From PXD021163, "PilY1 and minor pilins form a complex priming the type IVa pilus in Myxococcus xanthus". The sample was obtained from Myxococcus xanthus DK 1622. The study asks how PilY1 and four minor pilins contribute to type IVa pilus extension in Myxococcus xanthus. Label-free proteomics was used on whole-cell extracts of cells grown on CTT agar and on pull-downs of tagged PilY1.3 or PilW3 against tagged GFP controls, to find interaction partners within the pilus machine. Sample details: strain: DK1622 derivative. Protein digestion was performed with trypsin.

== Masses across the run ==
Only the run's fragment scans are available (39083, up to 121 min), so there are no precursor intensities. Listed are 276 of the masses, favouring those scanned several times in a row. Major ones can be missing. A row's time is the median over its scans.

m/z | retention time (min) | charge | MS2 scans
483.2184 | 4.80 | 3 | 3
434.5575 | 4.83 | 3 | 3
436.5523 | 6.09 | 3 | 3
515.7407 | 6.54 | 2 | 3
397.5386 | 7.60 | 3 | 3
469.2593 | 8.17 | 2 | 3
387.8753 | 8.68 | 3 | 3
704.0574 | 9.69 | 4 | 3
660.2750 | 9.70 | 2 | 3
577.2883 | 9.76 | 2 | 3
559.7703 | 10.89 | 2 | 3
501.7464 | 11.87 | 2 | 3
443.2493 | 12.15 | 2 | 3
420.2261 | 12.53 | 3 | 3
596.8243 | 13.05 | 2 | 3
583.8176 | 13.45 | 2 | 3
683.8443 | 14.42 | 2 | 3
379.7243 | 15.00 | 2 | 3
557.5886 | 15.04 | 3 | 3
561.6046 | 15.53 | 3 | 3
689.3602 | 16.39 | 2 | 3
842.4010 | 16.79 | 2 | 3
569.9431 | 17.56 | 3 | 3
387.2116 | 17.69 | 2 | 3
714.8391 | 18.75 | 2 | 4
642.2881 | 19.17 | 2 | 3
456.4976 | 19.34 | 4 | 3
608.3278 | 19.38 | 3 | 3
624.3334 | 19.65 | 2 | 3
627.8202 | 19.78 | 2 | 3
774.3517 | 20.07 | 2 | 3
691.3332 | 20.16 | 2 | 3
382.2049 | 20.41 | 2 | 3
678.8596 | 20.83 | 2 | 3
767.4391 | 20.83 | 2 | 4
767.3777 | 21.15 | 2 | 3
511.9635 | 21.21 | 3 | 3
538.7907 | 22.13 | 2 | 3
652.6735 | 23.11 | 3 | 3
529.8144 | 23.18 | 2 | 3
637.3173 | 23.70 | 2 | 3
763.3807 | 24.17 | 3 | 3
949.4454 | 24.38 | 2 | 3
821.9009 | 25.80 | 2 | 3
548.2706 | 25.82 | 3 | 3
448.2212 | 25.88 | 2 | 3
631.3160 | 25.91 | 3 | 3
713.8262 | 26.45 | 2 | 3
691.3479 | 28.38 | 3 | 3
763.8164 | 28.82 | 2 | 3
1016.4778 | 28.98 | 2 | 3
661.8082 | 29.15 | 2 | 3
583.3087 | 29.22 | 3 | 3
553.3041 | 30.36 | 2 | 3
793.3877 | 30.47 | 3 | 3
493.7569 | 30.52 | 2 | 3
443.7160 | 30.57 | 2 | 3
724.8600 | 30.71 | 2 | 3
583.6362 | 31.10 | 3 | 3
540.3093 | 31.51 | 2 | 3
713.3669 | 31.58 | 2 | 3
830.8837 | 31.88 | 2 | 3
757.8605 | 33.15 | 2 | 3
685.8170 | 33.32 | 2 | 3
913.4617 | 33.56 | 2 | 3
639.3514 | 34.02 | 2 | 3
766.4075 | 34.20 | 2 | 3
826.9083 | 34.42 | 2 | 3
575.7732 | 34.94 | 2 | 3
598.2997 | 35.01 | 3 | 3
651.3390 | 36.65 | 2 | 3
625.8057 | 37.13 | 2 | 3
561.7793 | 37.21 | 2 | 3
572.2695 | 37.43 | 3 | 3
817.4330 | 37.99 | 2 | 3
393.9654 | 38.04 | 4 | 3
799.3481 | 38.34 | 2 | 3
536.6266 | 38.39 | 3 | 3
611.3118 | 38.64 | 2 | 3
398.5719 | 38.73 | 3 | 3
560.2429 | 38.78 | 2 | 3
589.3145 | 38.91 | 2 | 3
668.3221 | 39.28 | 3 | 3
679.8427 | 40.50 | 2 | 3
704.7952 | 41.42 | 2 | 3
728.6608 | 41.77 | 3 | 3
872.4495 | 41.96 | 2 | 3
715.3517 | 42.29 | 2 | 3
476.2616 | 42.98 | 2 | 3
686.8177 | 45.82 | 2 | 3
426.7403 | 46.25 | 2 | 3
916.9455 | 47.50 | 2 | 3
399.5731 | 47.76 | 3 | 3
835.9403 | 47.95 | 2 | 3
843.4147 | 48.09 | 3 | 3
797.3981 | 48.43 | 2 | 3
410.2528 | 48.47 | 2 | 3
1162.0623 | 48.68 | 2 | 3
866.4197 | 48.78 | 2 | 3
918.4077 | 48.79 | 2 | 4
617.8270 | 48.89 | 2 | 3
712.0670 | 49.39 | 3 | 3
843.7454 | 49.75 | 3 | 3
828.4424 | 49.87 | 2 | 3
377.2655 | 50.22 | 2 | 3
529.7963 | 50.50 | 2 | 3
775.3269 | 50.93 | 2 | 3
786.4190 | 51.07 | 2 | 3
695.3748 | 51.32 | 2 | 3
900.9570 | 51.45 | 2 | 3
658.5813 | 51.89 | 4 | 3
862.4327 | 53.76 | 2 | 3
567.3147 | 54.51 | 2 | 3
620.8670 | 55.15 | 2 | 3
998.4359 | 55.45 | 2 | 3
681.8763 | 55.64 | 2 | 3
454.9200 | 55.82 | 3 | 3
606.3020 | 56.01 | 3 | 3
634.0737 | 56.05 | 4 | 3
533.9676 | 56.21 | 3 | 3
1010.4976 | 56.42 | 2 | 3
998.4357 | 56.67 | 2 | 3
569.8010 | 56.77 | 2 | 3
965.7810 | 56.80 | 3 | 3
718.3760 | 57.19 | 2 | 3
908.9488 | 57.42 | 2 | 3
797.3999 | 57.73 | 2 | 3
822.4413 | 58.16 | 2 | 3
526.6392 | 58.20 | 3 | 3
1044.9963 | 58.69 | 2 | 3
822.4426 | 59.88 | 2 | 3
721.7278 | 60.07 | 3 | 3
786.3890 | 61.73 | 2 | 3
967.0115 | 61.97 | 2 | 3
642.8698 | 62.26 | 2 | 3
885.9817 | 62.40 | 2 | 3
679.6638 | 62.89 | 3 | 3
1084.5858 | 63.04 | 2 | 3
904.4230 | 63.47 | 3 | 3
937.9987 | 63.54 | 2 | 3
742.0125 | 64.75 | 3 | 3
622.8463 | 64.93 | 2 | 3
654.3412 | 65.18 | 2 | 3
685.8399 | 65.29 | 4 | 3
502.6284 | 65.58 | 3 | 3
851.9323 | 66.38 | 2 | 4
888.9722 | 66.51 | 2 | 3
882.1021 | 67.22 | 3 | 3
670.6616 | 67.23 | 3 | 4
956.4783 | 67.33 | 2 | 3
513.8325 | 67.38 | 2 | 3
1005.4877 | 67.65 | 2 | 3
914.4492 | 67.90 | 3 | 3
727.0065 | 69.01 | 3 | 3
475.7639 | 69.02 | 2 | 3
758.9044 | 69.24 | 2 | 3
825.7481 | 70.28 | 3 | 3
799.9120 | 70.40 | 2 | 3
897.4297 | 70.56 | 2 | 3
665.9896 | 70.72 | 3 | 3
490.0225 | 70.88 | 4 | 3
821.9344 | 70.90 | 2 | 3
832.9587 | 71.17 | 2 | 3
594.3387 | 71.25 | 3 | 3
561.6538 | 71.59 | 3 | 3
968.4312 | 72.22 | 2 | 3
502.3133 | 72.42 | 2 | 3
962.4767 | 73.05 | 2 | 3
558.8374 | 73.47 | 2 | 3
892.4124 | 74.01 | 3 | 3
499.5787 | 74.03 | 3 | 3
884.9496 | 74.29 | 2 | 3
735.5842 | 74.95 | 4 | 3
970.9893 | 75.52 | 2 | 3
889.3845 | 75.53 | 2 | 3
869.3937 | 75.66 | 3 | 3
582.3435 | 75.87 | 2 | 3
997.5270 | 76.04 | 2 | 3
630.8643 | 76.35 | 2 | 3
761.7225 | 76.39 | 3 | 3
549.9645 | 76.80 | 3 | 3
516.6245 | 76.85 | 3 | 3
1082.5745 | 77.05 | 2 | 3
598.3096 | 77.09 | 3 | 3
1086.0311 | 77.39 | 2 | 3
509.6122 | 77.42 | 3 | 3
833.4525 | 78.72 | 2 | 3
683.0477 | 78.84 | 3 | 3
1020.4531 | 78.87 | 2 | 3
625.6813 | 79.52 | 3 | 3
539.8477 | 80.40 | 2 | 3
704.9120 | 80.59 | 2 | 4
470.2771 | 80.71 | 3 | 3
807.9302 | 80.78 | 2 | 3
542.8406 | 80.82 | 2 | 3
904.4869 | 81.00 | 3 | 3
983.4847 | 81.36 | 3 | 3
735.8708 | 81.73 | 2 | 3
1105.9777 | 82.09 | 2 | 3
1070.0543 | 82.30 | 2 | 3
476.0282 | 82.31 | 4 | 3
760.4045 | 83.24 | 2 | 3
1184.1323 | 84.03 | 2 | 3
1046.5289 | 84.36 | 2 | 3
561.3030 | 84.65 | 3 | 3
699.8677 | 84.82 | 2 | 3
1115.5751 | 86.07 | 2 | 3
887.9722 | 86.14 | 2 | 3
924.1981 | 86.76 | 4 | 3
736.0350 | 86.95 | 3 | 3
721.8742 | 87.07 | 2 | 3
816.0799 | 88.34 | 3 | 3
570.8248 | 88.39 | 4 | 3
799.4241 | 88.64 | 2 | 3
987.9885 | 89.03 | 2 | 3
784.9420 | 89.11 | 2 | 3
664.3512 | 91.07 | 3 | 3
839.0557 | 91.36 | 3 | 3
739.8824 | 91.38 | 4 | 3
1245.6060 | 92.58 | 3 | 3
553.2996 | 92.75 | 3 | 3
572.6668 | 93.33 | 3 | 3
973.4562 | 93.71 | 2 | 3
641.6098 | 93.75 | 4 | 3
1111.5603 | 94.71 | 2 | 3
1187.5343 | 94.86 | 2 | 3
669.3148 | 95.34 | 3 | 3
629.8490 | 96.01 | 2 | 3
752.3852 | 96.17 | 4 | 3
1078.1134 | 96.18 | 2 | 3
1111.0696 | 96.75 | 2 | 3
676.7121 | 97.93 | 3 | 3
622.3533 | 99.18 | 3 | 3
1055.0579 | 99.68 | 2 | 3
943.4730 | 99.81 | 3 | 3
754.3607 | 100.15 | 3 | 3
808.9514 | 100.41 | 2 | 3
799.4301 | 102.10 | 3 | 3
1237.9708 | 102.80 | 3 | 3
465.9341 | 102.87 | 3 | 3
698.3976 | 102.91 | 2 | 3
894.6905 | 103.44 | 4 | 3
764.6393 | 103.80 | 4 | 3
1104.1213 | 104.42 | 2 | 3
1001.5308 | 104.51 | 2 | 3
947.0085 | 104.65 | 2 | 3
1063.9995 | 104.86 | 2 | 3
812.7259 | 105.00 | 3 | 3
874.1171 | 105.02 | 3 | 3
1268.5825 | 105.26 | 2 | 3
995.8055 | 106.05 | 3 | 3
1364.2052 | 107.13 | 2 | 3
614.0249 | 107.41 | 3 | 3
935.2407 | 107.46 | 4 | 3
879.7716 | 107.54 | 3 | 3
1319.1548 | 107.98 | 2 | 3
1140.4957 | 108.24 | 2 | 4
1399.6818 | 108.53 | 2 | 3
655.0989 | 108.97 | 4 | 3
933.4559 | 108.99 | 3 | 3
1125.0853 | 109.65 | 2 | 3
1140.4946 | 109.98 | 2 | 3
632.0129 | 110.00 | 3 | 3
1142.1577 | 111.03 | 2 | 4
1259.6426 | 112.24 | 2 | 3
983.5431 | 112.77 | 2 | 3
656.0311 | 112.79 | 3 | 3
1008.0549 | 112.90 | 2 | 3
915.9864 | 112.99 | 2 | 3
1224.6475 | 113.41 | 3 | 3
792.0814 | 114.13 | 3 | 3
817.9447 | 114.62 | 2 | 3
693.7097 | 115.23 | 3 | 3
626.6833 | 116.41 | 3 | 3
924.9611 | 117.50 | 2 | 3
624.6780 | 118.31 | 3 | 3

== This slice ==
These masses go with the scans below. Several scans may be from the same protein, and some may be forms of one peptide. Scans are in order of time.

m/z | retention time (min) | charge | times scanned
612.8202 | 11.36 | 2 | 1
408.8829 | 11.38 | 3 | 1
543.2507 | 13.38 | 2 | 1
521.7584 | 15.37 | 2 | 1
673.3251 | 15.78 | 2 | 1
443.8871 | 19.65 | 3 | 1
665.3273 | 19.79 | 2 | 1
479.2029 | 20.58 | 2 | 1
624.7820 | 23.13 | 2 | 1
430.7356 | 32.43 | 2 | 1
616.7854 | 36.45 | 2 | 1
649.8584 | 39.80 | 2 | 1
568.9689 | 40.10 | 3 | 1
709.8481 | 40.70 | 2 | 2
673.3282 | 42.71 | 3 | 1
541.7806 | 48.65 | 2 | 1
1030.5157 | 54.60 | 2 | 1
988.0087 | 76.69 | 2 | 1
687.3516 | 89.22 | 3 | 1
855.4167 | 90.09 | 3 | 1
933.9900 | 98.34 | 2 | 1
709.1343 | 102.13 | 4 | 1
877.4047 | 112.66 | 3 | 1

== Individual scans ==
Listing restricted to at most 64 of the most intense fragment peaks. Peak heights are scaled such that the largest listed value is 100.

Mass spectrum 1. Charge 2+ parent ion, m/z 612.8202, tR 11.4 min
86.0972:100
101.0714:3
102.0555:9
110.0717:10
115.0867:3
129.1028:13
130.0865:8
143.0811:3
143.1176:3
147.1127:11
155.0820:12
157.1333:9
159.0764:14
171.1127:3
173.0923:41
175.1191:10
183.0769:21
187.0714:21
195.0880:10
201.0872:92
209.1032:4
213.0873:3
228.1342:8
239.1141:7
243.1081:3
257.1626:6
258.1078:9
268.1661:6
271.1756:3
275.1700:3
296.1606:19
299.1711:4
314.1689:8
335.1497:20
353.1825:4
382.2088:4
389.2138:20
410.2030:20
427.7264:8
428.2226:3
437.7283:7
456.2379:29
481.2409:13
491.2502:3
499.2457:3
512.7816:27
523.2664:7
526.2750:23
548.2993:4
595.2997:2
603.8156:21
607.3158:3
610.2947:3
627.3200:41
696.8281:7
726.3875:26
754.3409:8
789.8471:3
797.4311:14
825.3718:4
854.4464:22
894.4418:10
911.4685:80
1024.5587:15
Peptide call: EALGGAVTHNQK, probability 99%
Identified fragments: 86.0972 = imm(L/I) | 201.0872 = b2 | 911.4685 = y9 | 173.0923 = a2 | 627.3200 = y5 | 456.2379 = y9^2 | 512.7816 = y10^2 | 726.3875 = y6 | 526.2750 = y4 | 854.4464 = y8 | 183.0769 = b2-18 | 603.8156 = parent-18^2 | 389.2138 = y3 | 410.2030 = b5-18 | 296.1606 = b3-18 | 1024.5587 = y10 | 797.4311 = y7 | 129.1028 = y1-18 | 481.2409 = b6-18 | 147.1127 = y1 | 894.4418 = y9-17 | 110.0717 = imm(H) | 102.0555 = a1 | 228.1342 = int. LGG | 427.7264 = y8^2 | 314.1689 = b3 | 130.0865 = y1-17 | 239.1141 = int. TH | 257.1626 = y2-18 | 548.2993 = y11^2 | 353.1825 = b4-18 | 299.1711 = int. ALGG | 171.1127 = int. LG | 101.0714 = imm(Q) | 275.1700 = y2 | 499.2457 = b6 | 243.1081 = int. NQ | 143.1176 = int. LG-28 | 610.2947 = y5-17

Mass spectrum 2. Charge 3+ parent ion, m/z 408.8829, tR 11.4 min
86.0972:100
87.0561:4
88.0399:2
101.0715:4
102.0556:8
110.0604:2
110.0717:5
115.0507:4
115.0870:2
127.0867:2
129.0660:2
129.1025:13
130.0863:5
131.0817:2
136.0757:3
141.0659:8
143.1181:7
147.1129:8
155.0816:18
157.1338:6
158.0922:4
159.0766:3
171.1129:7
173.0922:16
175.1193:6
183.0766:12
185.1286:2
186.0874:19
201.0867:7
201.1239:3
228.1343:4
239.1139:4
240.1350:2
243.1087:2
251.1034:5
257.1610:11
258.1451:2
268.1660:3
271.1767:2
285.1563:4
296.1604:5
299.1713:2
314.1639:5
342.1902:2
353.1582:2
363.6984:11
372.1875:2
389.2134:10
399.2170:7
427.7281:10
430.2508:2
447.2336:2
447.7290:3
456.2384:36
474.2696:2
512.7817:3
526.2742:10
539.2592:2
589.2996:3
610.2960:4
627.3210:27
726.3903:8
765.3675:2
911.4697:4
Same neutral mass as scan 1, in a different charge state and at about the same time. The peaks in common include scan 1's y3, y4, y5, y6, y8^2, y9, y9^2 and y10^2.
Peptide call: EALGGAVTHNQK, probability 99%
Identified fragments: 86.0972 = imm(L/I) | 456.2384 = y9^2 | 627.3210 = y5 | 186.0874 = int. GGA | 173.0922 = a2 | 129.1025 = y1-18 | 183.0766 = b2-18 | 363.6984 = y6^2 | 257.1610 = y2-18 | 389.2134 = y3 | 427.7281 = y8^2 | 526.2742 = y4 | 147.1129 = y1 | 102.0556 = a1 | 726.3903 = y6 | 399.2170 = y7^2 | 143.1181 = int. LG-28 | 201.0867 = b2 | 171.1129 = int. LG | 157.1338 = int. AL-28 | 314.1639 = y5^2 | 110.0717 = imm(H) | 296.1604 = b3-18 | 130.0863 = y1-17 | 228.1343 = int. LGG | 911.4697 = y9 | 101.0715 = imm(Q) | 610.2960 = y5-17 | 87.0561 = imm(N) | 239.1139 = int. TH | 115.0507 = int. GG | 285.1563 = int. GGAV | 512.7817 = y10^2 | 201.1239 = int. VT | 447.7290 = y9-17^2 | 353.1582 = int. THN | 129.0660 = int. GA | 299.1713 = int. ALGG | 447.2336 = y9-18^2 | 185.1286 = int. AL | 258.1451 = y2-17 | 243.1087 = int. NQ | 342.1902 = y10^3 | 372.1875 = y3-17

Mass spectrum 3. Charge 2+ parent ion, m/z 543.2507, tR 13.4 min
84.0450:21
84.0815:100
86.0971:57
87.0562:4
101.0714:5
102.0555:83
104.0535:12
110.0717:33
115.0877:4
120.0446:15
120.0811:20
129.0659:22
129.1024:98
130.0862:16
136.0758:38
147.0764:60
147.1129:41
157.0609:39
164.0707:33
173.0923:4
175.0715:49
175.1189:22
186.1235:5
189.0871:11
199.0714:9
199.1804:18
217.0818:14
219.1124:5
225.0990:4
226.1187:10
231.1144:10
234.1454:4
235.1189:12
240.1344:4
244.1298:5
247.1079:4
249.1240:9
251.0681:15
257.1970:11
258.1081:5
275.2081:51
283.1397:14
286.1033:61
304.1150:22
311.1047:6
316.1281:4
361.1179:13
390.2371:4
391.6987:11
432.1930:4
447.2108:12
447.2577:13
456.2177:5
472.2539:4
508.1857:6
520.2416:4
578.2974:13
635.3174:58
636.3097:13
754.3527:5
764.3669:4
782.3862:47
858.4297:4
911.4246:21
Peptide call: SSEFGMGDKK, probability 99%
Identified fragments: 84.0815 = imm(K-17) | 129.1024 = y1-18 | 102.0555 = imm(E) | 286.1033 = b3-18 | 147.0764 = a2 | 635.3174 = y6 | 275.2081 = y2 | 175.0715 = b2 | 782.3862 = y7 | 147.1129 = y1 | 157.0609 = b2-18 | 304.1150 = b3 | 84.0450 = imm(E-18) | 911.4246 = y8 | 120.0811 = imm(F) | 130.0862 = y1-17 | 217.0818 = int. SE | 578.2974 = y5 | 447.2577 = y4 | 361.1179 = int. GMGD | 104.0535 = imm(M) | 447.2108 = y8-18^2 | 257.1970 = y2-18 | 189.0871 = int. SE-28 | 391.6987 = y7^2 | 199.0714 = int. SE-18 | 456.2177 = y8^2 | 244.1298 = int. DK | 764.3669 = y7-18 | 390.2371 = y3 | 432.1930 = int. MGDK

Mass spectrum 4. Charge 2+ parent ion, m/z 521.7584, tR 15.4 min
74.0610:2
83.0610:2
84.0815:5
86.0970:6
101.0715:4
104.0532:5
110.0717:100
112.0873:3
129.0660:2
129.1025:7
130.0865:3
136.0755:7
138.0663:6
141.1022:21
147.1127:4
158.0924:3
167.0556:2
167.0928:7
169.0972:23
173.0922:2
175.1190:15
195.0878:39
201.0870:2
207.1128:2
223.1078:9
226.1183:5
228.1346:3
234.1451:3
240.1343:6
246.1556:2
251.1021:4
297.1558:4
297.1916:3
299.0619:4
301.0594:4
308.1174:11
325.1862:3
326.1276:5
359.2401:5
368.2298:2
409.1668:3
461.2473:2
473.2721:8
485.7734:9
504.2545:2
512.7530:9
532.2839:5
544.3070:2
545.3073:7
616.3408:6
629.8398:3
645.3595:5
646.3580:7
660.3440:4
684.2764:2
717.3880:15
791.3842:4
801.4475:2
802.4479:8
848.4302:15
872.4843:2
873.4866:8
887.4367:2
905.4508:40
Peptide call: HGMTAGELAR, probability 99%
Identified fragments: 110.0717 = imm(H) | 905.4508 = y9 | 195.0878 = b2 | 175.1190 = y1 | 848.4302 = y8 | 717.3880 = y7 | 308.1174 = b3-18 | 512.7530 = parent-18^2 | 167.0928 = a2 | 545.3073 = y5 | 616.3408 = y6 | 86.0970 = imm(L/I) | 104.0532 = imm(M) | 359.2401 = y3 | 326.1276 = b3 | 101.0715 = int. AG-28 | 158.0924 = y1-17 | 409.1668 = b4-18 | 112.0873 = imm(R-17) | 129.0660 = int. AG | 684.2764 = b7 | 246.1556 = y2 | 173.0922 = int. TA | 887.4367 = y9-18 | 74.0610 = imm(T)
Probably co-isolated: SYMQAANTR/2 at m/z 521.24, with 251.1021 = b2 | 461.2473 = y4 | 532.2839 = y5 | 660.3440 = y6 | 791.3842 = y7

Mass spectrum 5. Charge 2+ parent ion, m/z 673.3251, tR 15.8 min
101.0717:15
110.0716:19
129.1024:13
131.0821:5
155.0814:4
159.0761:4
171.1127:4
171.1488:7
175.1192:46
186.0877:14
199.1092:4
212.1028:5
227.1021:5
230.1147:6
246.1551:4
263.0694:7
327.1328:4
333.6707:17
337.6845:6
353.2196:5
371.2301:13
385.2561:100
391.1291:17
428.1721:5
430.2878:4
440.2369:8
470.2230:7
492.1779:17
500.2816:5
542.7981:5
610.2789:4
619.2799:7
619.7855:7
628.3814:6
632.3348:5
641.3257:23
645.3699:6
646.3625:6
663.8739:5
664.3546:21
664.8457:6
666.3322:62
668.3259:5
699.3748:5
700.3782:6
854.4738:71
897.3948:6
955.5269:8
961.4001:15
Peptide call: M[Oxidation]DQTPEKDPLR, probability 99%
Identified fragments: 385.2561 = y3 | 854.4738 = y7 | 175.1192 = y1 | 641.3257 = parent-64^2 | 391.1291 = b3 | 492.1779 = b4 | 961.4001 = b8 | 101.0717 = imm(Q) | 955.5269 = y8 | 263.0694 = b2 | 470.2230 = int. PEKD | 230.1147 = int. QT | 897.3948 = b8-64 | 628.3814 = y5 | 500.2816 = y4 | 227.1021 = int. PE | 212.1028 = int. QT-18 | 199.1092 = int. TP | 327.1328 = b3-64 | 171.1127 = int. TP-28

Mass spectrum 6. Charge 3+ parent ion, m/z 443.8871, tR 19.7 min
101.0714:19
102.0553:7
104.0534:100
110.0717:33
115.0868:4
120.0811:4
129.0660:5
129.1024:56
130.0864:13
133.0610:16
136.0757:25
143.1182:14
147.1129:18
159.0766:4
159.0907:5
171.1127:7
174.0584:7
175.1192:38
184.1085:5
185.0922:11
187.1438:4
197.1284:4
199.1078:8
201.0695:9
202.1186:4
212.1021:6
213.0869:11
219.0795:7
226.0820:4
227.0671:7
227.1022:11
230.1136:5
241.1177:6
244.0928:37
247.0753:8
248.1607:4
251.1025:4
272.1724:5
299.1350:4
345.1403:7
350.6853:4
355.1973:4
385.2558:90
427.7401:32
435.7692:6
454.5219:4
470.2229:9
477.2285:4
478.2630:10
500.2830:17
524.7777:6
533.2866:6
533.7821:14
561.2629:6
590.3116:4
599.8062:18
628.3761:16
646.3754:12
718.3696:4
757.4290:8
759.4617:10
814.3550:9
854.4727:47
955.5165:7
Compared with scan 5, the neutral mass is about 16.00 Da lighter. Shared peaks include that scan's y1, y3, y4, y5, y7 and y8. Moved by the same mass: that scan's b2 to 247.0753.
Peptide call: MDQTPEKDPLR, probability 99%
Identified fragments: 104.0534 = imm(M) | 385.2558 = y3 | 854.4727 = y7 | 175.1192 = y1 | 244.0928 = int. DQ | 427.7401 = y7^2 | 101.0714 = imm(Q) | 599.8062 = y10^2 | 500.2830 = y4 | 628.3761 = y5 | 533.7821 = y9-17^2 | 227.1022 = int. PE | 185.0922 = int. DP-28 | 213.0869 = int. DP | 478.2630 = y8^2 | 470.2229 = int. PEKD | 247.0753 = b2 | 199.1078 = int. TP | 955.5165 = y8 | 219.0795 = a2 | 345.1403 = int. DQT | 102.0553 = imm(E) | 171.1127 = int. TP-28 | 212.1021 = int. QT-18 | 533.2866 = y9-18^2 | 230.1136 = int. QT | 355.1973 = int. PEK | 202.1186 = int. QT-28

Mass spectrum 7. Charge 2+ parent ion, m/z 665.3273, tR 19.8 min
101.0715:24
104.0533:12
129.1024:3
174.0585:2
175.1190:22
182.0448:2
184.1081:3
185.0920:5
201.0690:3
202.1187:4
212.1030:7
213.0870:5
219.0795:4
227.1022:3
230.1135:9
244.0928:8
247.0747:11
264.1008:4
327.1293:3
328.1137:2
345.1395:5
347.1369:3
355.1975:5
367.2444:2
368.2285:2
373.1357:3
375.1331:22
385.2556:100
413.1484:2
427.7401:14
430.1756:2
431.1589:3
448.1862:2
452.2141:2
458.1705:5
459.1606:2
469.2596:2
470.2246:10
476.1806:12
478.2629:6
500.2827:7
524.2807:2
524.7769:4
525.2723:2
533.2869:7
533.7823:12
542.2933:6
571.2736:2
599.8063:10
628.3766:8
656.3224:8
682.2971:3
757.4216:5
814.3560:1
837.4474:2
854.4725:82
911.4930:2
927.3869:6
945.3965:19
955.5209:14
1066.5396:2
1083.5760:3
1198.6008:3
The same neutral mass as scan 6, at another charge and at about the same time. The peaks in common include that scan's y3, y4, y5, y7, y7^2, y8, y8^2 and y10^2.
Peptide call: MDQTPEKDPLR, probability 99%
Identified fragments: 385.2556 = y3 | 854.4725 = y7 | 101.0715 = imm(Q) | 375.1331 = b3 | 175.1190 = y1 | 945.3965 = b8 | 427.7401 = y7^2 | 955.5209 = y8 | 104.0533 = imm(M) | 476.1806 = b4 | 533.7823 = y9-17^2 | 247.0747 = b2 | 470.2246 = int. PEKD | 599.8063 = y10^2 | 230.1135 = int. QT | 628.3766 = y5 | 244.0928 = int. DQ | 656.3224 = parent-18^2 | 500.2827 = y4 | 533.2869 = y9-18^2 | 212.1030 = int. QT-18 | 478.2629 = y8^2 | 542.2933 = y9^2 | 927.3869 = b8-18 | 345.1395 = int. DQT | 213.0870 = int. DP | 185.0920 = int. DP-28 | 355.1975 = int. PEK | 458.1705 = b4-18 | 757.4216 = y6 | 219.0795 = a2 | 202.1187 = int. QT-28 | 227.1022 = int. PE | 1083.5760 = y9 | 327.1293 = int. DQT-18 | 1198.6008 = y10 | 347.1369 = a3 | 368.2285 = y3-17 | 367.2444 = y3-18 | 837.4474 = y7-17 | 448.1862 = a4 | 469.2596 = y8-18^2

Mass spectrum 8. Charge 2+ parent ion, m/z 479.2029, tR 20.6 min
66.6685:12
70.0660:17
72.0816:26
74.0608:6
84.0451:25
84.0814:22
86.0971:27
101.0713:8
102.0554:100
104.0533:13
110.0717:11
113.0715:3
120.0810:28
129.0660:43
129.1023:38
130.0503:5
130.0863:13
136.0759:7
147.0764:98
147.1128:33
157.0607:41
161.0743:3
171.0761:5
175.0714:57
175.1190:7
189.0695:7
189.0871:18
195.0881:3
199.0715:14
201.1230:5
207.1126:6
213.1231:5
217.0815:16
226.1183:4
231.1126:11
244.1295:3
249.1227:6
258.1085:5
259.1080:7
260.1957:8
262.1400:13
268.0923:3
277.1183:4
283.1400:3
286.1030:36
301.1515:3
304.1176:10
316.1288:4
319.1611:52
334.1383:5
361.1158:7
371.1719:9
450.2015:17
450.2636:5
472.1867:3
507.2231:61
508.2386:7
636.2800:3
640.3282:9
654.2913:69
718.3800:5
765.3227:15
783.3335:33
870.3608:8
Compared with scan 3, this peptide measures about 128.10 Da lighter. The peaks in common include that scan's b2, b3 and y1. Moved by the same mass: that scan's y3 to 262.1400 (y2 here), y4 to 319.1611 (y3 here), y5 to 450.2015 (y4 here), y6 to 507.2231 (y5 here), y7 to 654.2913 (y6 here).
Peptide call: SSEFGMGDK, probability 99%
Identified fragments: 102.0554 = imm(E) | 147.0764 = a2 | 654.2913 = y6 | 507.2231 = y5 | 175.0714 = b2 | 319.1611 = y3 | 157.0607 = b2-18 | 129.1023 = y1-18 | 286.1030 = b3-18 | 783.3335 = y7 | 147.1128 = y1 | 120.0810 = imm(F) | 84.0451 = imm(E-18) | 84.0814 = imm(K-17) | 189.0871 = int. SE-28 | 450.2015 = y4 | 217.0815 = int. SE | 765.3227 = y7-18 | 199.0715 = int. SE-18 | 262.1400 = y2 | 130.0863 = y1-17 | 104.0533 = imm(M) | 304.1176 = b3 | 870.3608 = y8 | 259.1080 = int. EF-18 | 361.1158 = int. GMGD | 189.0695 = int. GM | 249.1227 = int. EF-28 | 334.1383 = int. EFG | 277.1183 = int. EF | 316.1288 = int. EFG-18 | 161.0743 = int. GM-28 | 244.1295 = y2-18 | 636.2800 = y6-18 | 301.1515 = y3-18

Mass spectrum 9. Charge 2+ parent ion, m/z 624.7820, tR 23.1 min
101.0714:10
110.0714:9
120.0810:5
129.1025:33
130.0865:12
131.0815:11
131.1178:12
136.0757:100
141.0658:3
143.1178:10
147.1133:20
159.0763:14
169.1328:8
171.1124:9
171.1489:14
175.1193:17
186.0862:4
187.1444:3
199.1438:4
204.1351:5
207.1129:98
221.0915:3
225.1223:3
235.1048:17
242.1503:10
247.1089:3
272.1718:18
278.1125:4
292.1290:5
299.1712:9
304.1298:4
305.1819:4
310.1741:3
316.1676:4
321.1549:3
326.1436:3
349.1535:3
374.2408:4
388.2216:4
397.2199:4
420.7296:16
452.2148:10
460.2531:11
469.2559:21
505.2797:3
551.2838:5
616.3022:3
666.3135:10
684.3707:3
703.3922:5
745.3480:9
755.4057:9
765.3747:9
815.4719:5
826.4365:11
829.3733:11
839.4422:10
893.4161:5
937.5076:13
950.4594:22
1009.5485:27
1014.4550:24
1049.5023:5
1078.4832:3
Peptide call: AYGGAYDVM[Oxidation]ASK, probability 99%
Identified fragments: 136.0757 = imm(Y) | 207.1129 = a2 | 129.1025 = y1-18 | 1014.4550 = y10 | 950.4594 = y10-64 | 147.1133 = y1 | 235.1048 = b2 | 159.0763 = int. AS | 130.0865 = y1-17 | 131.0815 = int. AS-28 | 829.3733 = y7 | 452.2148 = y4 | 666.3135 = y6 | 765.3747 = y7-64 | 292.1290 = b3 | 551.2838 = y5 | 278.1125 = int. YGG | 186.0862 = int. GGA | 305.1819 = y3 | 388.2216 = y4-64 | 221.0915 = int. YG | 141.0658 = int. AS-18 | 321.1549 = a4 | 247.1089 = int. VM[Oxidation] | 349.1535 = b4

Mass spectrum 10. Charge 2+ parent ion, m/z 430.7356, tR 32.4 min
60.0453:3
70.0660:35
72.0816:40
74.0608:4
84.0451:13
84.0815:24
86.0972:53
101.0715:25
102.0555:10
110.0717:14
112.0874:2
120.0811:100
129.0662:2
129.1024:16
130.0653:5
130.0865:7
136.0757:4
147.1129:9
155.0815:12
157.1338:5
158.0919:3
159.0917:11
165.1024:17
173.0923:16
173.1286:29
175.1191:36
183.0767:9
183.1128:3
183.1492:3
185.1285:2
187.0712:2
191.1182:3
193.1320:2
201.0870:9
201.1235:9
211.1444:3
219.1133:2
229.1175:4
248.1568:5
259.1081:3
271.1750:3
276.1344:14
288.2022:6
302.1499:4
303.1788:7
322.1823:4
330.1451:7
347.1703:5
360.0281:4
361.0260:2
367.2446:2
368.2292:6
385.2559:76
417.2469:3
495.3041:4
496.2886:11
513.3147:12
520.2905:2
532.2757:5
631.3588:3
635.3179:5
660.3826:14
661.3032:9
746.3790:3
Peptide call: EAFQPLR, probability 99%
Identified fragments: 120.0811 = imm(F) | 385.2559 = y3 | 86.0972 = imm(L/I) | 175.1191 = y1 | 70.0660 = imm(P) | 101.0715 = imm(Q) | 173.0923 = a2 | 660.3826 = y5 | 276.1344 = int. FQ | 84.0451 = imm(E-18) | 513.3147 = y4 | 496.2886 = y4-17 | 102.0555 = a1 | 201.0870 = b2 | 183.0767 = b2-18 | 330.1451 = b3-18 | 288.2022 = y2 | 368.2292 = y3-17 | 347.1703 = int. AFQ | 322.1823 = y5-17^2 | 495.3041 = y4-18 | 191.1182 = int. AF-28 | 183.1492 = int. PL-28 | 211.1444 = int. PL | 158.0919 = y1-17 | 271.1750 = y2-17 | 367.2446 = y3-18 | 219.1133 = int. AF | 112.0874 = imm(R-17)

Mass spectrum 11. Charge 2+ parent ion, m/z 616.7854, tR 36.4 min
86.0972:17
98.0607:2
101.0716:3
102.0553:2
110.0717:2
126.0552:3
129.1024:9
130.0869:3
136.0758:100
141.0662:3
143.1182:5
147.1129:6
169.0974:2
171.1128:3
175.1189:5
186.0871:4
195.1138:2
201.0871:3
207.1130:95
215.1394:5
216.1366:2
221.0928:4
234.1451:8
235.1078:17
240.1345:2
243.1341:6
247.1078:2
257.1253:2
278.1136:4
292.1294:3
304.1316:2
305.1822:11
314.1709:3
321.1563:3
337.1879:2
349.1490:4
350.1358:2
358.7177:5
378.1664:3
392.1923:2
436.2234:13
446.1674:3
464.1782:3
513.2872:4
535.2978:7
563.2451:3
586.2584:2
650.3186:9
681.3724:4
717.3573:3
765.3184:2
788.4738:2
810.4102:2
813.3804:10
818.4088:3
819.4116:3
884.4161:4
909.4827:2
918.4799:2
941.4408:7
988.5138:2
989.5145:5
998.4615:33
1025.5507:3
Compared with scan 9, this peptide measures about 15.99 Da lighter. Shared peaks include that scan's b2, b3, b4, y1 and y3. Moved by the same mass: scan 9's y4 to 436.2234, y6 to 650.3186, y7 to 813.3804, y10 to 998.4615.
Peptide call: AYGGAYDVMASK, probability 99%
Identified fragments: 136.0758 = imm(Y) | 207.1130 = a2 | 998.4615 = y10 | 235.1078 = b2 | 436.2234 = y4 | 305.1822 = y3 | 813.3804 = y7 | 129.1024 = y1-18 | 650.3186 = y6 | 234.1451 = y2 | 941.4408 = y9 | 147.1129 = y1 | 884.4161 = y8 | 349.1490 = b4 | 278.1136 = int. YGG | 221.0928 = int. YG | 186.0871 = int. GGA | 321.1563 = a4 | 292.1294 = b3 | 378.1664 = int. YDV | 130.0869 = y1-17 | 216.1366 = y2-18 | 350.1358 = int. AYD

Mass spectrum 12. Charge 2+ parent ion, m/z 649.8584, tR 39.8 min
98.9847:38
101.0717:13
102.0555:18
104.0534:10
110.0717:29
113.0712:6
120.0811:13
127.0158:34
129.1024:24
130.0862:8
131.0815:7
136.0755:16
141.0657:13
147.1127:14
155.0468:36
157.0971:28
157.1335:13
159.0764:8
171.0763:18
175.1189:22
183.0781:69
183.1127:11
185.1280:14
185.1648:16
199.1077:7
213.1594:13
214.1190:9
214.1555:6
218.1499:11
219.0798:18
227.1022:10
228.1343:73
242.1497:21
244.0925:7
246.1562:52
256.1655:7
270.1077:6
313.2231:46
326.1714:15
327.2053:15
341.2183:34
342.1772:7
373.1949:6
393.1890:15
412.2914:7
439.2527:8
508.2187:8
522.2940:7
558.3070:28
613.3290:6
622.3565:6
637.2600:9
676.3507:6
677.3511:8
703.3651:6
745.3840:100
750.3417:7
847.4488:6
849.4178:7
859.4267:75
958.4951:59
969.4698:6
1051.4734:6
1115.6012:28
Peptide call: VGAIVNPTSVDAR, probability 99%
Identified fragments: 745.3840 = y7 | 859.4267 = y8 | 228.1343 = b3 | 958.4951 = y9 | 246.1562 = y2 | 313.2231 = a4 | 341.2183 = b4 | 157.0971 = b2 | 129.1024 = a2 | 175.1189 = y1 | 242.1497 = int. GAI | 327.2053 = int. IVN | 373.1949 = y7^2

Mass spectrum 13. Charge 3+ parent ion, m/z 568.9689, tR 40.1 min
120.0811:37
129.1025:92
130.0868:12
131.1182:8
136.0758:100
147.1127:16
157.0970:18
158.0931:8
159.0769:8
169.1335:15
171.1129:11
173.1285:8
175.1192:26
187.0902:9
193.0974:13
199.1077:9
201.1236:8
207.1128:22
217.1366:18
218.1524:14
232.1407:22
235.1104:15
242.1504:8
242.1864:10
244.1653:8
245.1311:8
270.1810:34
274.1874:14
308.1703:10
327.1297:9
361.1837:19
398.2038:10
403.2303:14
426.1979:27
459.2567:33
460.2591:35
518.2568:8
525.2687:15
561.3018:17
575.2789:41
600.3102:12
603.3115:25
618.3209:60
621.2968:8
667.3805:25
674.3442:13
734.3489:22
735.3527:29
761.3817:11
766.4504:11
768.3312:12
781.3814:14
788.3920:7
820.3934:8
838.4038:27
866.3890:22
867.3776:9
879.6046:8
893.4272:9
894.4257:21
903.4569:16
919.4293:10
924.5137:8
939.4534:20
Peptide call: KIPGDGVVTGYGTVEGR, probability 99%
Identified fragments: 136.0758 = imm(Y) | 618.3209 = y6 | 460.2591 = y4 | 838.4038 = y8 | 426.1979 = int. PGDGV | 175.1192 = y1 | 667.3805 = b7 | 232.1407 = y2 | 939.4534 = y9 | 361.1837 = y3 | 561.3018 = y5 | 525.2687 = int. PGDGVV | 781.3814 = y7 | 600.3102 = y6-18 | 766.4504 = b8 | 242.1864 = b2 | 327.1297 = int. PGDG | 820.3934 = y8-18 | 924.5137 = b10 | 158.0931 = y1-17
Probably co-isolated: GVLMMGSPGTGK/2 at m/z 567.79, with 147.1127 = y1 | 157.0970 = b2 | 270.1810 = b3 | 459.2567 = y5 | 603.3115 = y7 | 734.3489 = y8

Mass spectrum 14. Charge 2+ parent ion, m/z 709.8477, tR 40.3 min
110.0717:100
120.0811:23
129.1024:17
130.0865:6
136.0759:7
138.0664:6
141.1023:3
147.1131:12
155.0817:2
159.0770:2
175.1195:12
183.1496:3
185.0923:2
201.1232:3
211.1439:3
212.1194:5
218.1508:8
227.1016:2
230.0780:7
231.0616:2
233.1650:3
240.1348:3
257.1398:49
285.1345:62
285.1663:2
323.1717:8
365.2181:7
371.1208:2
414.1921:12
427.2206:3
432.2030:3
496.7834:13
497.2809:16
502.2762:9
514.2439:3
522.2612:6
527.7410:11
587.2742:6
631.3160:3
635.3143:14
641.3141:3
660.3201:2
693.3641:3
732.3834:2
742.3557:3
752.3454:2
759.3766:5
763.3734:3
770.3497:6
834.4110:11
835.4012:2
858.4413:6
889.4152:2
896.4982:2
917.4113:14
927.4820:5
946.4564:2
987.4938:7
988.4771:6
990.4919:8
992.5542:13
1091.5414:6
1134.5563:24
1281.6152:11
Peptide call: HFFEVQEHFAK, probability 99%
Identified fragments: 110.0717 = imm(H) | 285.1345 = b2 | 257.1398 = a2 | 1134.5563 = y9 | 120.0811 = imm(F) | 129.1024 = y1-18 | 917.4113 = b7 | 147.1131 = y1 | 414.1921 = b3-18 | 1281.6152 = y10 | 527.7410 = b8^2 | 502.2762 = y4 | 218.1508 = y2 | 987.4938 = y8 | 365.2181 = y3 | 858.4413 = y7 | 130.0865 = y1-17 | 770.3497 = b6-18 | 759.3766 = y6 | 631.3160 = y5 | 432.2030 = b3 | 742.3557 = y6-17 | 201.1232 = y2-17 | 641.3141 = y10^2 | 889.4152 = a7 | 660.3201 = b5

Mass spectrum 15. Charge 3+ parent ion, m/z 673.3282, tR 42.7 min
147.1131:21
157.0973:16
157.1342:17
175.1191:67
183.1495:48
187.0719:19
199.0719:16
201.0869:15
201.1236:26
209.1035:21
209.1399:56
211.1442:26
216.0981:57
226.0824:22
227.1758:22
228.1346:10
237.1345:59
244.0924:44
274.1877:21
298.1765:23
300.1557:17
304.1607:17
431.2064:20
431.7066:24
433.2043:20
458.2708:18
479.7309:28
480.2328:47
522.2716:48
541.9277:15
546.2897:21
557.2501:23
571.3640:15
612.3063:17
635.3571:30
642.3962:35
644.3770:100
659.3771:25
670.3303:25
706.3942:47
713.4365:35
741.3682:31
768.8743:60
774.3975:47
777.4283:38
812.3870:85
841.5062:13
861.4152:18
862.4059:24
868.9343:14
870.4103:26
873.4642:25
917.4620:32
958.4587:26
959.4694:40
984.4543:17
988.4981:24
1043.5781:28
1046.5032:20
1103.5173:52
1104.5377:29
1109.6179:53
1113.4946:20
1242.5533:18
Peptide call: SGVAHFAAENEQAAIVM[Oxidation]TR, probability 99%
Identified fragments: 175.1191 = y1 | 522.2716 = y4 | 706.3942 = y6 | 777.4283 = y7 | 642.3962 = y6-64 | 741.3682 = b8 | 635.3571 = y5 | 870.4103 = b9 | 670.3303 = b7 | 557.2501 = b11^2 | 1113.4946 = b11 | 458.2708 = y4-64 | 984.4543 = b10
Probably co-isolated: NEDDVDLIEER/2 at m/z 673.81, with 244.0924 = b2 | 304.1607 = y2 | 433.2043 = y3 | 546.2897 = y4 | 659.3771 = y5 | 774.3975 = y6 | 873.4642 = y7 | 988.4981 = y8 | 1103.5173 = y9

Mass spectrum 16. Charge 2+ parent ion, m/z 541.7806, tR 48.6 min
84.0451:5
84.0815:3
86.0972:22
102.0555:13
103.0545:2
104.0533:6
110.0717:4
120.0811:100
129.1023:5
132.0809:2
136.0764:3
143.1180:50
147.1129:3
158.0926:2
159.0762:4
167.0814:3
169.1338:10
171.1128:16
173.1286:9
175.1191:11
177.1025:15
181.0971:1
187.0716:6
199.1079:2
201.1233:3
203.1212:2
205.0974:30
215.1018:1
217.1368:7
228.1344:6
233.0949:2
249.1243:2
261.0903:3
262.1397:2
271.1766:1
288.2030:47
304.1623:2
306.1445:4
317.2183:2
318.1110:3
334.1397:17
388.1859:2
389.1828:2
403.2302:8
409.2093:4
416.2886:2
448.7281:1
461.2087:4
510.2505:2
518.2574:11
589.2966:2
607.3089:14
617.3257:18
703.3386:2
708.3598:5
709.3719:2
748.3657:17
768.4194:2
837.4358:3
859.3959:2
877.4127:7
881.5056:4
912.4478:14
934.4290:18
Peptide call: AVGFTPTFDK, probability 99%
Identified fragments: 120.0811 = imm(F) | 143.1180 = a2 | 171.1128 = b2 | 912.4478 = y8 | 607.3089 = y5 | 228.1344 = b3 | 708.3598 = y6 | 129.1023 = y1-18 | 306.1445 = int. GFT | 409.2093 = y3 | 147.1129 = y1 | 84.0815 = imm(K-17) | 262.1397 = y2 | 589.2966 = y5-18
Probably co-isolated: FGEMVDDLR/2 at m/z 541.25, with 175.1191 = y1 | 205.0974 = b2 | 288.2030 = y2 | 334.1397 = b3 | 403.2302 = y3 | 518.2574 = y4 | 617.3257 = y5 | 748.3657 = y6 | 877.4127 = y7 | 934.4290 = y8

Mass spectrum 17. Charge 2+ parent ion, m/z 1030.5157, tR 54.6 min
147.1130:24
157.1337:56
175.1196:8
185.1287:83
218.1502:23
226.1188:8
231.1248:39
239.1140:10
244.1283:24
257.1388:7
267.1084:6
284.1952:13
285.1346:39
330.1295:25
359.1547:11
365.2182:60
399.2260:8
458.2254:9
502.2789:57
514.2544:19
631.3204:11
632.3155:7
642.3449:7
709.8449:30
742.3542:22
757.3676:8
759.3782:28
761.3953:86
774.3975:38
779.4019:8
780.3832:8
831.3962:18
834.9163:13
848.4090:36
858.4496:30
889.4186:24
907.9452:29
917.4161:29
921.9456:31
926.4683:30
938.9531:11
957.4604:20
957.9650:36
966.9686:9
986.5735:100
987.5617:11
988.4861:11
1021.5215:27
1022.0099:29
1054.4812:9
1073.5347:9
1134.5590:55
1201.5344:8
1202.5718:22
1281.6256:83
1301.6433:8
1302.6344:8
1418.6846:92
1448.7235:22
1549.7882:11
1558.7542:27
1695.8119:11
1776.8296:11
Compared with scan 14, this peptide measures about 641.34 Da heavier. Recurring here: scan 14's y2, y3, y4, y5, y6, y7, y9 and y10. Moved by the same mass, divided by the ion's charge: scan 14's b2 to 926.4683 (b8 here), b3 to 1073.5347 (b9 here), b5 to 1301.6433 (b11 here), b7 to 1558.7542 (b13 here), b8^2 to 848.4090 (b14^2 here).
Peptide call: AIVDDKHFFEVQEHFAK, probability 99%
Identified fragments: 1418.6846 = y11 | 761.3953 = b7-18 | 185.1287 = b2 | 1281.6256 = y10 | 365.2182 = y3 | 502.2789 = y4 | 157.1337 = a2 | 1134.5590 = y9 | 285.1346 = int. HF | 957.9650 = b16^2 13C | 848.4090 = b14^2 | 921.9456 = b15^2 | 709.8449 = y11^2 | 858.4496 = y7 | 926.4683 = b8 | 1022.0099 = parent-17^2 | 759.3782 = y6 | 1558.7542 = b13 | 1021.5215 = parent-18^2 | 330.1295 = int. VDD | 147.1130 = y1 | 244.1283 = int. DK | 218.1502 = y2 | 1202.5718 = b10 | 742.3542 = y6-17 | 957.4604 = b16^2 | 514.2544 = b5 | 831.3962 = y13^2 | 284.1952 = b3 | 1695.8119 = b14 | 359.1547 = int. DDK | 1776.8296 = y14 | 631.3204 = y5 | 239.1140 = int. EH-28 | 1073.5347 = b9 | 458.2254 = int. VDDK | 1301.6433 = b11 | 779.4019 = b7 | 399.2260 = b4 | 257.1388 = int. HF-28 | 632.3155 = y10-18^2 | 642.3449 = b6 | 267.1084 = int. EH

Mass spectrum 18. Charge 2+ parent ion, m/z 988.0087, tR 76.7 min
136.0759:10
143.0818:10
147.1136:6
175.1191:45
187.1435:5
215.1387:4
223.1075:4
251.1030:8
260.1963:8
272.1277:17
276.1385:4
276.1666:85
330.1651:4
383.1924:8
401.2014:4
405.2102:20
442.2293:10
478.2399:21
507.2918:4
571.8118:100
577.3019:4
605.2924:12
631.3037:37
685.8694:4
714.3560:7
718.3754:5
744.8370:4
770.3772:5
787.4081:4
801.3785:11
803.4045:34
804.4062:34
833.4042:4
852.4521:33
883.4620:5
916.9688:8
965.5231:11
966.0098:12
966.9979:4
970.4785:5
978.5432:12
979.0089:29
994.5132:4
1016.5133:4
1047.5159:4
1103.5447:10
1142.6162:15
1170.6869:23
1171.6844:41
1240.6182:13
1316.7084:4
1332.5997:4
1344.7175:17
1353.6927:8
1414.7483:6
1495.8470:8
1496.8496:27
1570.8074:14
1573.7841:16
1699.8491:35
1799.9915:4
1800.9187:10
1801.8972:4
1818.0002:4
Peptide call: AAELGYIDEIIRPEETR, probability 99%
Identified fragments: 571.8118 = y9^2 | 276.1666 = y2 | 175.1191 = y1 | 631.3037 = y5 | 1699.8491 = b15 | 852.4521 = y14^2 | 979.0089 = parent-18^2 | 405.2102 = y3 | 1344.7175 = b12 | 272.1277 = b3 | 1573.7841 = y13-17 | 1142.6162 = y9 | 1570.8074 = b14 | 1240.6182 = y10-17 | 605.2924 = b6 | 1800.9187 = b16 | 136.0759 = imm(Y) | 442.2293 = b5 | 143.0818 = b2 | 1353.6927 = y11-17 | 916.9688 = y15^2 | 770.3772 = y6-17 | 718.3754 = b7 | 883.4620 = y7-17 | 787.4081 = y6 | 833.4042 = b8 | 507.2918 = y8^2 | 685.8694 = y11^2 | 577.3019 = a6

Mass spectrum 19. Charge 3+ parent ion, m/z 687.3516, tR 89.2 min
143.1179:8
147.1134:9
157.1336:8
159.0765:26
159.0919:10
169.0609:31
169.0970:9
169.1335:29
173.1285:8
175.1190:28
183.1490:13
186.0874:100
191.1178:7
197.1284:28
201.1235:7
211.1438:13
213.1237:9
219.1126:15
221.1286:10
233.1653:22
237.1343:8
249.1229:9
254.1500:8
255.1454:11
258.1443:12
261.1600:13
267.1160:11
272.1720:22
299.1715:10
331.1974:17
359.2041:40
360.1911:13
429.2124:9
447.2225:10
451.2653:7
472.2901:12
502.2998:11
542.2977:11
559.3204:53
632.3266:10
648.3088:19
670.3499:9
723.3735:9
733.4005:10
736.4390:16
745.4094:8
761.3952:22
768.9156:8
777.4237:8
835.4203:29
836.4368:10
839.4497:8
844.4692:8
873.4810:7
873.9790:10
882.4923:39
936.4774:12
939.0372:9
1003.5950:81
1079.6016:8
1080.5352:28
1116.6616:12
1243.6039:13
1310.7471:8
Peptide call: TGVPVYSLYGSTFESLSPR, probability 99%
Identified fragments: 559.3204 = y5 | 359.2041 = y3 | 1080.5352 = y10 | 175.1190 = y1 | 159.0765 = b2 | 272.1720 = y2 | 360.1911 = int. PVY | 1243.6039 = y11 | 936.4774 = y8 | 258.1443 = b3 | 472.2901 = y4 | 255.1454 = y2-17 | 542.2977 = y5-17 | 447.2225 = int. PVYS | 670.3499 = y6-18 | 723.3735 = int. PVYSLY | 254.1500 = int. GVP
Probably co-isolated: GQLPLQDGHLPAVTAILYR/3 at m/z 688.05, with 186.0874 = b2 | 299.1715 = b3 | 451.2653 = y3 | 736.4390 = y6 | 1003.5950 = y9

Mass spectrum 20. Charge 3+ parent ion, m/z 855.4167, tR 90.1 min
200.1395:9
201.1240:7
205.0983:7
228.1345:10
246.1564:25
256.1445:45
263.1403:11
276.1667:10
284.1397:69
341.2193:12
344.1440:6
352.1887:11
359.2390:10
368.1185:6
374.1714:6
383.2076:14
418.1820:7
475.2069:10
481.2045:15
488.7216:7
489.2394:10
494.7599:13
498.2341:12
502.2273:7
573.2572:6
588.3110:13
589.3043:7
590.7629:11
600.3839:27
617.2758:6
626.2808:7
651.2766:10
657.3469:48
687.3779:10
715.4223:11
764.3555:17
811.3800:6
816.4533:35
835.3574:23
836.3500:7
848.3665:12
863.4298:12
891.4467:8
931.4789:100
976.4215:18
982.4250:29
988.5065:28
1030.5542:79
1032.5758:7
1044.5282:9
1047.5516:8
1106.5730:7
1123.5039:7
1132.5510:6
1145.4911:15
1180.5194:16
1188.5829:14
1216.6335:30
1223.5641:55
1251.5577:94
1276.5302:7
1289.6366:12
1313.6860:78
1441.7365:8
Peptide call: GTC[Carbamidomethyl]RPFEQFGAPWVDTDQLLAR, probability 99%
Identified fragments: 931.4789 = y8 | 1251.5577 = b11 | 1030.5542 = y9 | 1313.6860 = y11 | 284.1397 = int. PW | 1223.5641 = a11 | 657.3469 = y11^2 | 256.1445 = int. PW-28 | 816.4533 = y7 | 1216.6335 = y10 | 600.3839 = y5 | 246.1564 = y2 | 976.4215 = b8 | 1180.5194 = b10 | 383.2076 = int. PWV | 498.2341 = int. PWVD | 848.3665 = b7 | 590.7629 = b10^2 | 475.2069 = b4 | 359.2390 = y3 | 1441.7365 = y13 | 502.2273 = int. PFEQ | 1123.5039 = b9 | 626.2808 = b11^2 | 205.0983 = int. FG | 488.7216 = b8^2 | 374.1714 = int. PFE | 617.2758 = b11-18^2

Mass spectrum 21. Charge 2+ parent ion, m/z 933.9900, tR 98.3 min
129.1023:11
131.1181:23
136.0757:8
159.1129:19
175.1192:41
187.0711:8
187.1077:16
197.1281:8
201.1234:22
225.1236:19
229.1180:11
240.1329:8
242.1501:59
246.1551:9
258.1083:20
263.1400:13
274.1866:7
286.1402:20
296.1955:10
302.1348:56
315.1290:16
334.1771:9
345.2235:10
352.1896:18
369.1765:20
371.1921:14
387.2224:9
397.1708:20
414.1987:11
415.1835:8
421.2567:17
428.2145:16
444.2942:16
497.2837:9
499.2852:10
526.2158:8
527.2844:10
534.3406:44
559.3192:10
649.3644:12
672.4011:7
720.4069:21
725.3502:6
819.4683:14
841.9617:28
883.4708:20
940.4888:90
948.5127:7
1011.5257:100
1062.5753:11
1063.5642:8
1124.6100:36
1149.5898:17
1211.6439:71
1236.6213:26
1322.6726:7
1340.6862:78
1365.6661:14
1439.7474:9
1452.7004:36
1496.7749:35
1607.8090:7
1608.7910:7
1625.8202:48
Peptide call: IQEGVESLAGYADIFVR, probability 90%
Identified fragments: 1011.5257 = y9 | 940.4888 = y8 | 1340.6862 = y12 | 1211.6439 = y11 | 242.1501 = b2 | 1625.8202 = y15 | 534.3406 = y4 | 175.1192 = y1 | 1124.6100 = y10 | 1496.7749 = y14 | 201.1234 = int. SL | 720.4069 = y6 | 286.1402 = int. EGV | 258.1083 = int. QE | 883.4708 = y7 | 225.1236 = b2-17 | 421.2567 = y3 | 428.2145 = b4 | 315.1290 = int. QEG | 371.1921 = b3 | 649.3644 = y5 | 414.1987 = int. QEGV | 229.1180 = int. VE | 527.2844 = b5 | 499.2852 = a5 | 1439.7474 = y13 | 187.0711 = int. EG | 415.1835 = int. EGVE | 136.0757 = imm(Y) | 1322.6726 = y12-18 | 1608.7910 = y15-17 | 1607.8090 = y15-18 | 274.1866 = y2 | 725.3502 = b7-18
Probably co-isolated: SVDISESSNEFLDVVAR/2 at m/z 933.96, with 187.1077 = b2 | 246.1551 = y2 | 302.1348 = b3 | 345.2235 = y3 | 444.2942 = y4 | 559.3192 = y5 | 672.4011 = y6 | 819.4683 = y7 | 948.5127 = y8 | 1149.5898 = y10 | 1236.6213 = y11 | 1365.6661 = y12 | 1452.7004 = y13

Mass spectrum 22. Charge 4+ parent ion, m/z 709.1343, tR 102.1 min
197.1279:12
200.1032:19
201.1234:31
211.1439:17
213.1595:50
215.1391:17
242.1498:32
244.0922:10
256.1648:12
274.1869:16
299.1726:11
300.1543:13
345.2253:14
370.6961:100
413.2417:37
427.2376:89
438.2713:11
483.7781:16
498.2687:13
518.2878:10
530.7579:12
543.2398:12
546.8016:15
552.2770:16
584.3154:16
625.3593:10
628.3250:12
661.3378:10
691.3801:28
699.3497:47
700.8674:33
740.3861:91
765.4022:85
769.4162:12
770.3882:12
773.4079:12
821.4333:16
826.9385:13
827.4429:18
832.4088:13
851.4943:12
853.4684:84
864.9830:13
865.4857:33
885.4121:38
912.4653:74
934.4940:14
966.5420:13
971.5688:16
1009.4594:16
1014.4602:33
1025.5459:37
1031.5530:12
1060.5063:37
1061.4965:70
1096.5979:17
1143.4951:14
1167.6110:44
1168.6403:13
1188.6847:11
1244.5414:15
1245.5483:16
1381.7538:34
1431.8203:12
Peptide call: FRHLADLLSGADGVTLAALFGPEHGIR, probability 99%
Identified fragments: 370.6961 = b6^2 | 740.3861 = b6 | 427.2376 = b7^2 | 765.4022 = y7 | 853.4684 = b7 | 912.4653 = y8 | 1167.6110 = y11 | 413.2417 = a3 | 1025.5459 = y9 | 1381.7538 = y13 | 201.1234 = int. LS | 691.3801 = y13^2 | 827.4429 = y16^2 13C | 215.1391 = int. TL | 1096.5979 = y10 | 584.3154 = y11^2 | 483.7781 = b8^2 | 546.8016 = b10-18^2 | 934.4940 = y19^2 | 345.2253 = y3 | 966.5420 = b8 | 826.9385 = y16^2 | 300.1543 = int. LAD | 197.1279 = int. TL-18 | 256.1648 = int. LAA | 769.4162 = y15^2 | 244.0922 = int. GAD | 518.2878 = b9-18^2 | 625.3593 = b5

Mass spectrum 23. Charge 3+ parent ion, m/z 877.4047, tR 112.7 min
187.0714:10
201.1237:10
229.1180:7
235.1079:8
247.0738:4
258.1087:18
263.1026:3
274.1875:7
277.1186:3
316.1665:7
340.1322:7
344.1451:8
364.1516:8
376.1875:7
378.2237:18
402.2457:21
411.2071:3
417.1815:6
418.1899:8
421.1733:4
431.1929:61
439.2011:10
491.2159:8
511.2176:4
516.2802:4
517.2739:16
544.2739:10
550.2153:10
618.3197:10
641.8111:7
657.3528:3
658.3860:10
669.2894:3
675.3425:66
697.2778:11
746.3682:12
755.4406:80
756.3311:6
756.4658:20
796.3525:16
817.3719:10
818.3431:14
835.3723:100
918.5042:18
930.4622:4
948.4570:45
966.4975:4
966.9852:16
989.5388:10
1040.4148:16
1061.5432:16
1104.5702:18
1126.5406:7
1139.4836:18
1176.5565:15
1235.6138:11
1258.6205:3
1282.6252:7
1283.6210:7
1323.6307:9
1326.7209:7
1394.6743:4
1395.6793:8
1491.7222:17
Peptide call: ADAYEFVEDVPAFDLLC[Carbamidomethyl]GTDQVR, probability 99%
Identified fragments: 835.3723 = y7 | 675.3425 = y6 | 431.1929 = int. PAFD | 948.4570 = y8 | 402.2457 = y3 | 1139.4836 = b10 | 258.1087 = b3 | 1491.7222 = y13 | 517.2739 = y4 | 1040.4148 = b9 | 1061.5432 = y9 | 796.3525 = b7 | 1176.5565 = y10 | 818.3431 = y7-17 | 746.3682 = y13^2 | 697.2778 = b6 | 618.3197 = y5 | 187.0714 = b2 | 201.1237 = int. VE-28 | 544.2739 = int. PAFDL | 550.2153 = b5 | 1323.6307 = y11 | 364.1516 = int. AYE | 344.1451 = int. VED | 235.1079 = int. AY | 491.2159 = int. FVED | 418.1899 = y7^2 | 274.1875 = y2 | 376.1875 = int. EFV | 316.1665 = int. PAF | 229.1180 = int. VE | 1394.6743 = y12 | 421.1733 = b4 | 511.2176 = int. AYEF | 669.2894 = a6 | 277.1186 = int. EF | 263.1026 = int. FD

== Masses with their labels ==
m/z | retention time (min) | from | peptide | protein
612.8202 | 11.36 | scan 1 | EALGGAVTHNQK | pccB
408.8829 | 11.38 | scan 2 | EALGGAVTHNQK | pccB
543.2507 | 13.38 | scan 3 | SSEFGMGDKK | pccB
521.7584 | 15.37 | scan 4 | HGMTAGELAR | DUF1343 domain-containing protein (Q1D4R1)
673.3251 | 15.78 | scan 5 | M[Oxidation]DQTPEKDPLR | pccB
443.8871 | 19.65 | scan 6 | MDQTPEKDPLR | pccB
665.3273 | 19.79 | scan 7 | MDQTPEKDPLR | pccB
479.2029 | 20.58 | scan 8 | SSEFGMGDK | pccB
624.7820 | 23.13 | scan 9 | AYGGAYDVM[Oxidation]ASK | pccB
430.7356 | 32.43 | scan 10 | EAFQPLR | DUF1343 domain-containing protein (Q1D4R1)
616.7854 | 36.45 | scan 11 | AYGGAYDVMASK | pccB
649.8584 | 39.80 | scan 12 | VGAIVNPTSVDAR | DUF1343 domain-containing protein (Q1D4R1)
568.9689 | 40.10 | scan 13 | KIPGDGVVTGYGTVEGR | pccB
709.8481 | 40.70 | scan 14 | HFFEVQEHFAK | pccB
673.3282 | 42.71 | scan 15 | SGVAHFAAENEQAAIVM[Oxidation]TR | pccB
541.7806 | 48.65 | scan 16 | AVGFTPTFDK | DUF1343 domain-containing protein (Q1D4R1)
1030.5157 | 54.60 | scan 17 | AIVDDKHFFEVQEHFAK | pccB
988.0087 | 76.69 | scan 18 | AAELGYIDEIIRPEETR | pccB
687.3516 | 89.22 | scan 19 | TGVPVYSLYGSTFESLSPR | DUF1343 domain-containing protein (Q1D4R1)
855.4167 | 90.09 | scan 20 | GTC[Carbamidomethyl]RPFEQFGAPWVDTDQLLAR | DUF1343 domain-containing protein (Q1D4R1)
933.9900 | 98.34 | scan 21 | IQEGVESLAGYADIFVR | pccB
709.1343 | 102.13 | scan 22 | FRHLADLLSGADGVTLAALFGPEHGIR | DUF1343 domain-containing protein (Q1D4R1)
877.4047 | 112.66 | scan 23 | ADAYEFVEDVPAFDLLC[Carbamidomethyl]GTDQVR | DUF1343 domain-containing protein (Q1D4R1)

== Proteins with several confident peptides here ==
- Scans 1, 2, 3, 5, 6, 7, 8, 9, 11, 13, 14, 15, 17, 18 and 21: 11 peptides of Propionyl-CoA carboxylase beta chain (pccB, Q1DDA0). These scans cover residues 1-11, 65-90, 139-155, 215-245, 295-311, 407-418 and 477-493 of its 520 residues.
- Scans 4, 10, 12, 16, 19, 20, 22 and 23: 8 peptides of DUF1343 domain-containing protein (MXAN_4187, Q1D4R1). These scans cover residues 37-76, 93-111, 189-198, 263-284, 297-306, 323-329 and 350-372 of its 406 residues.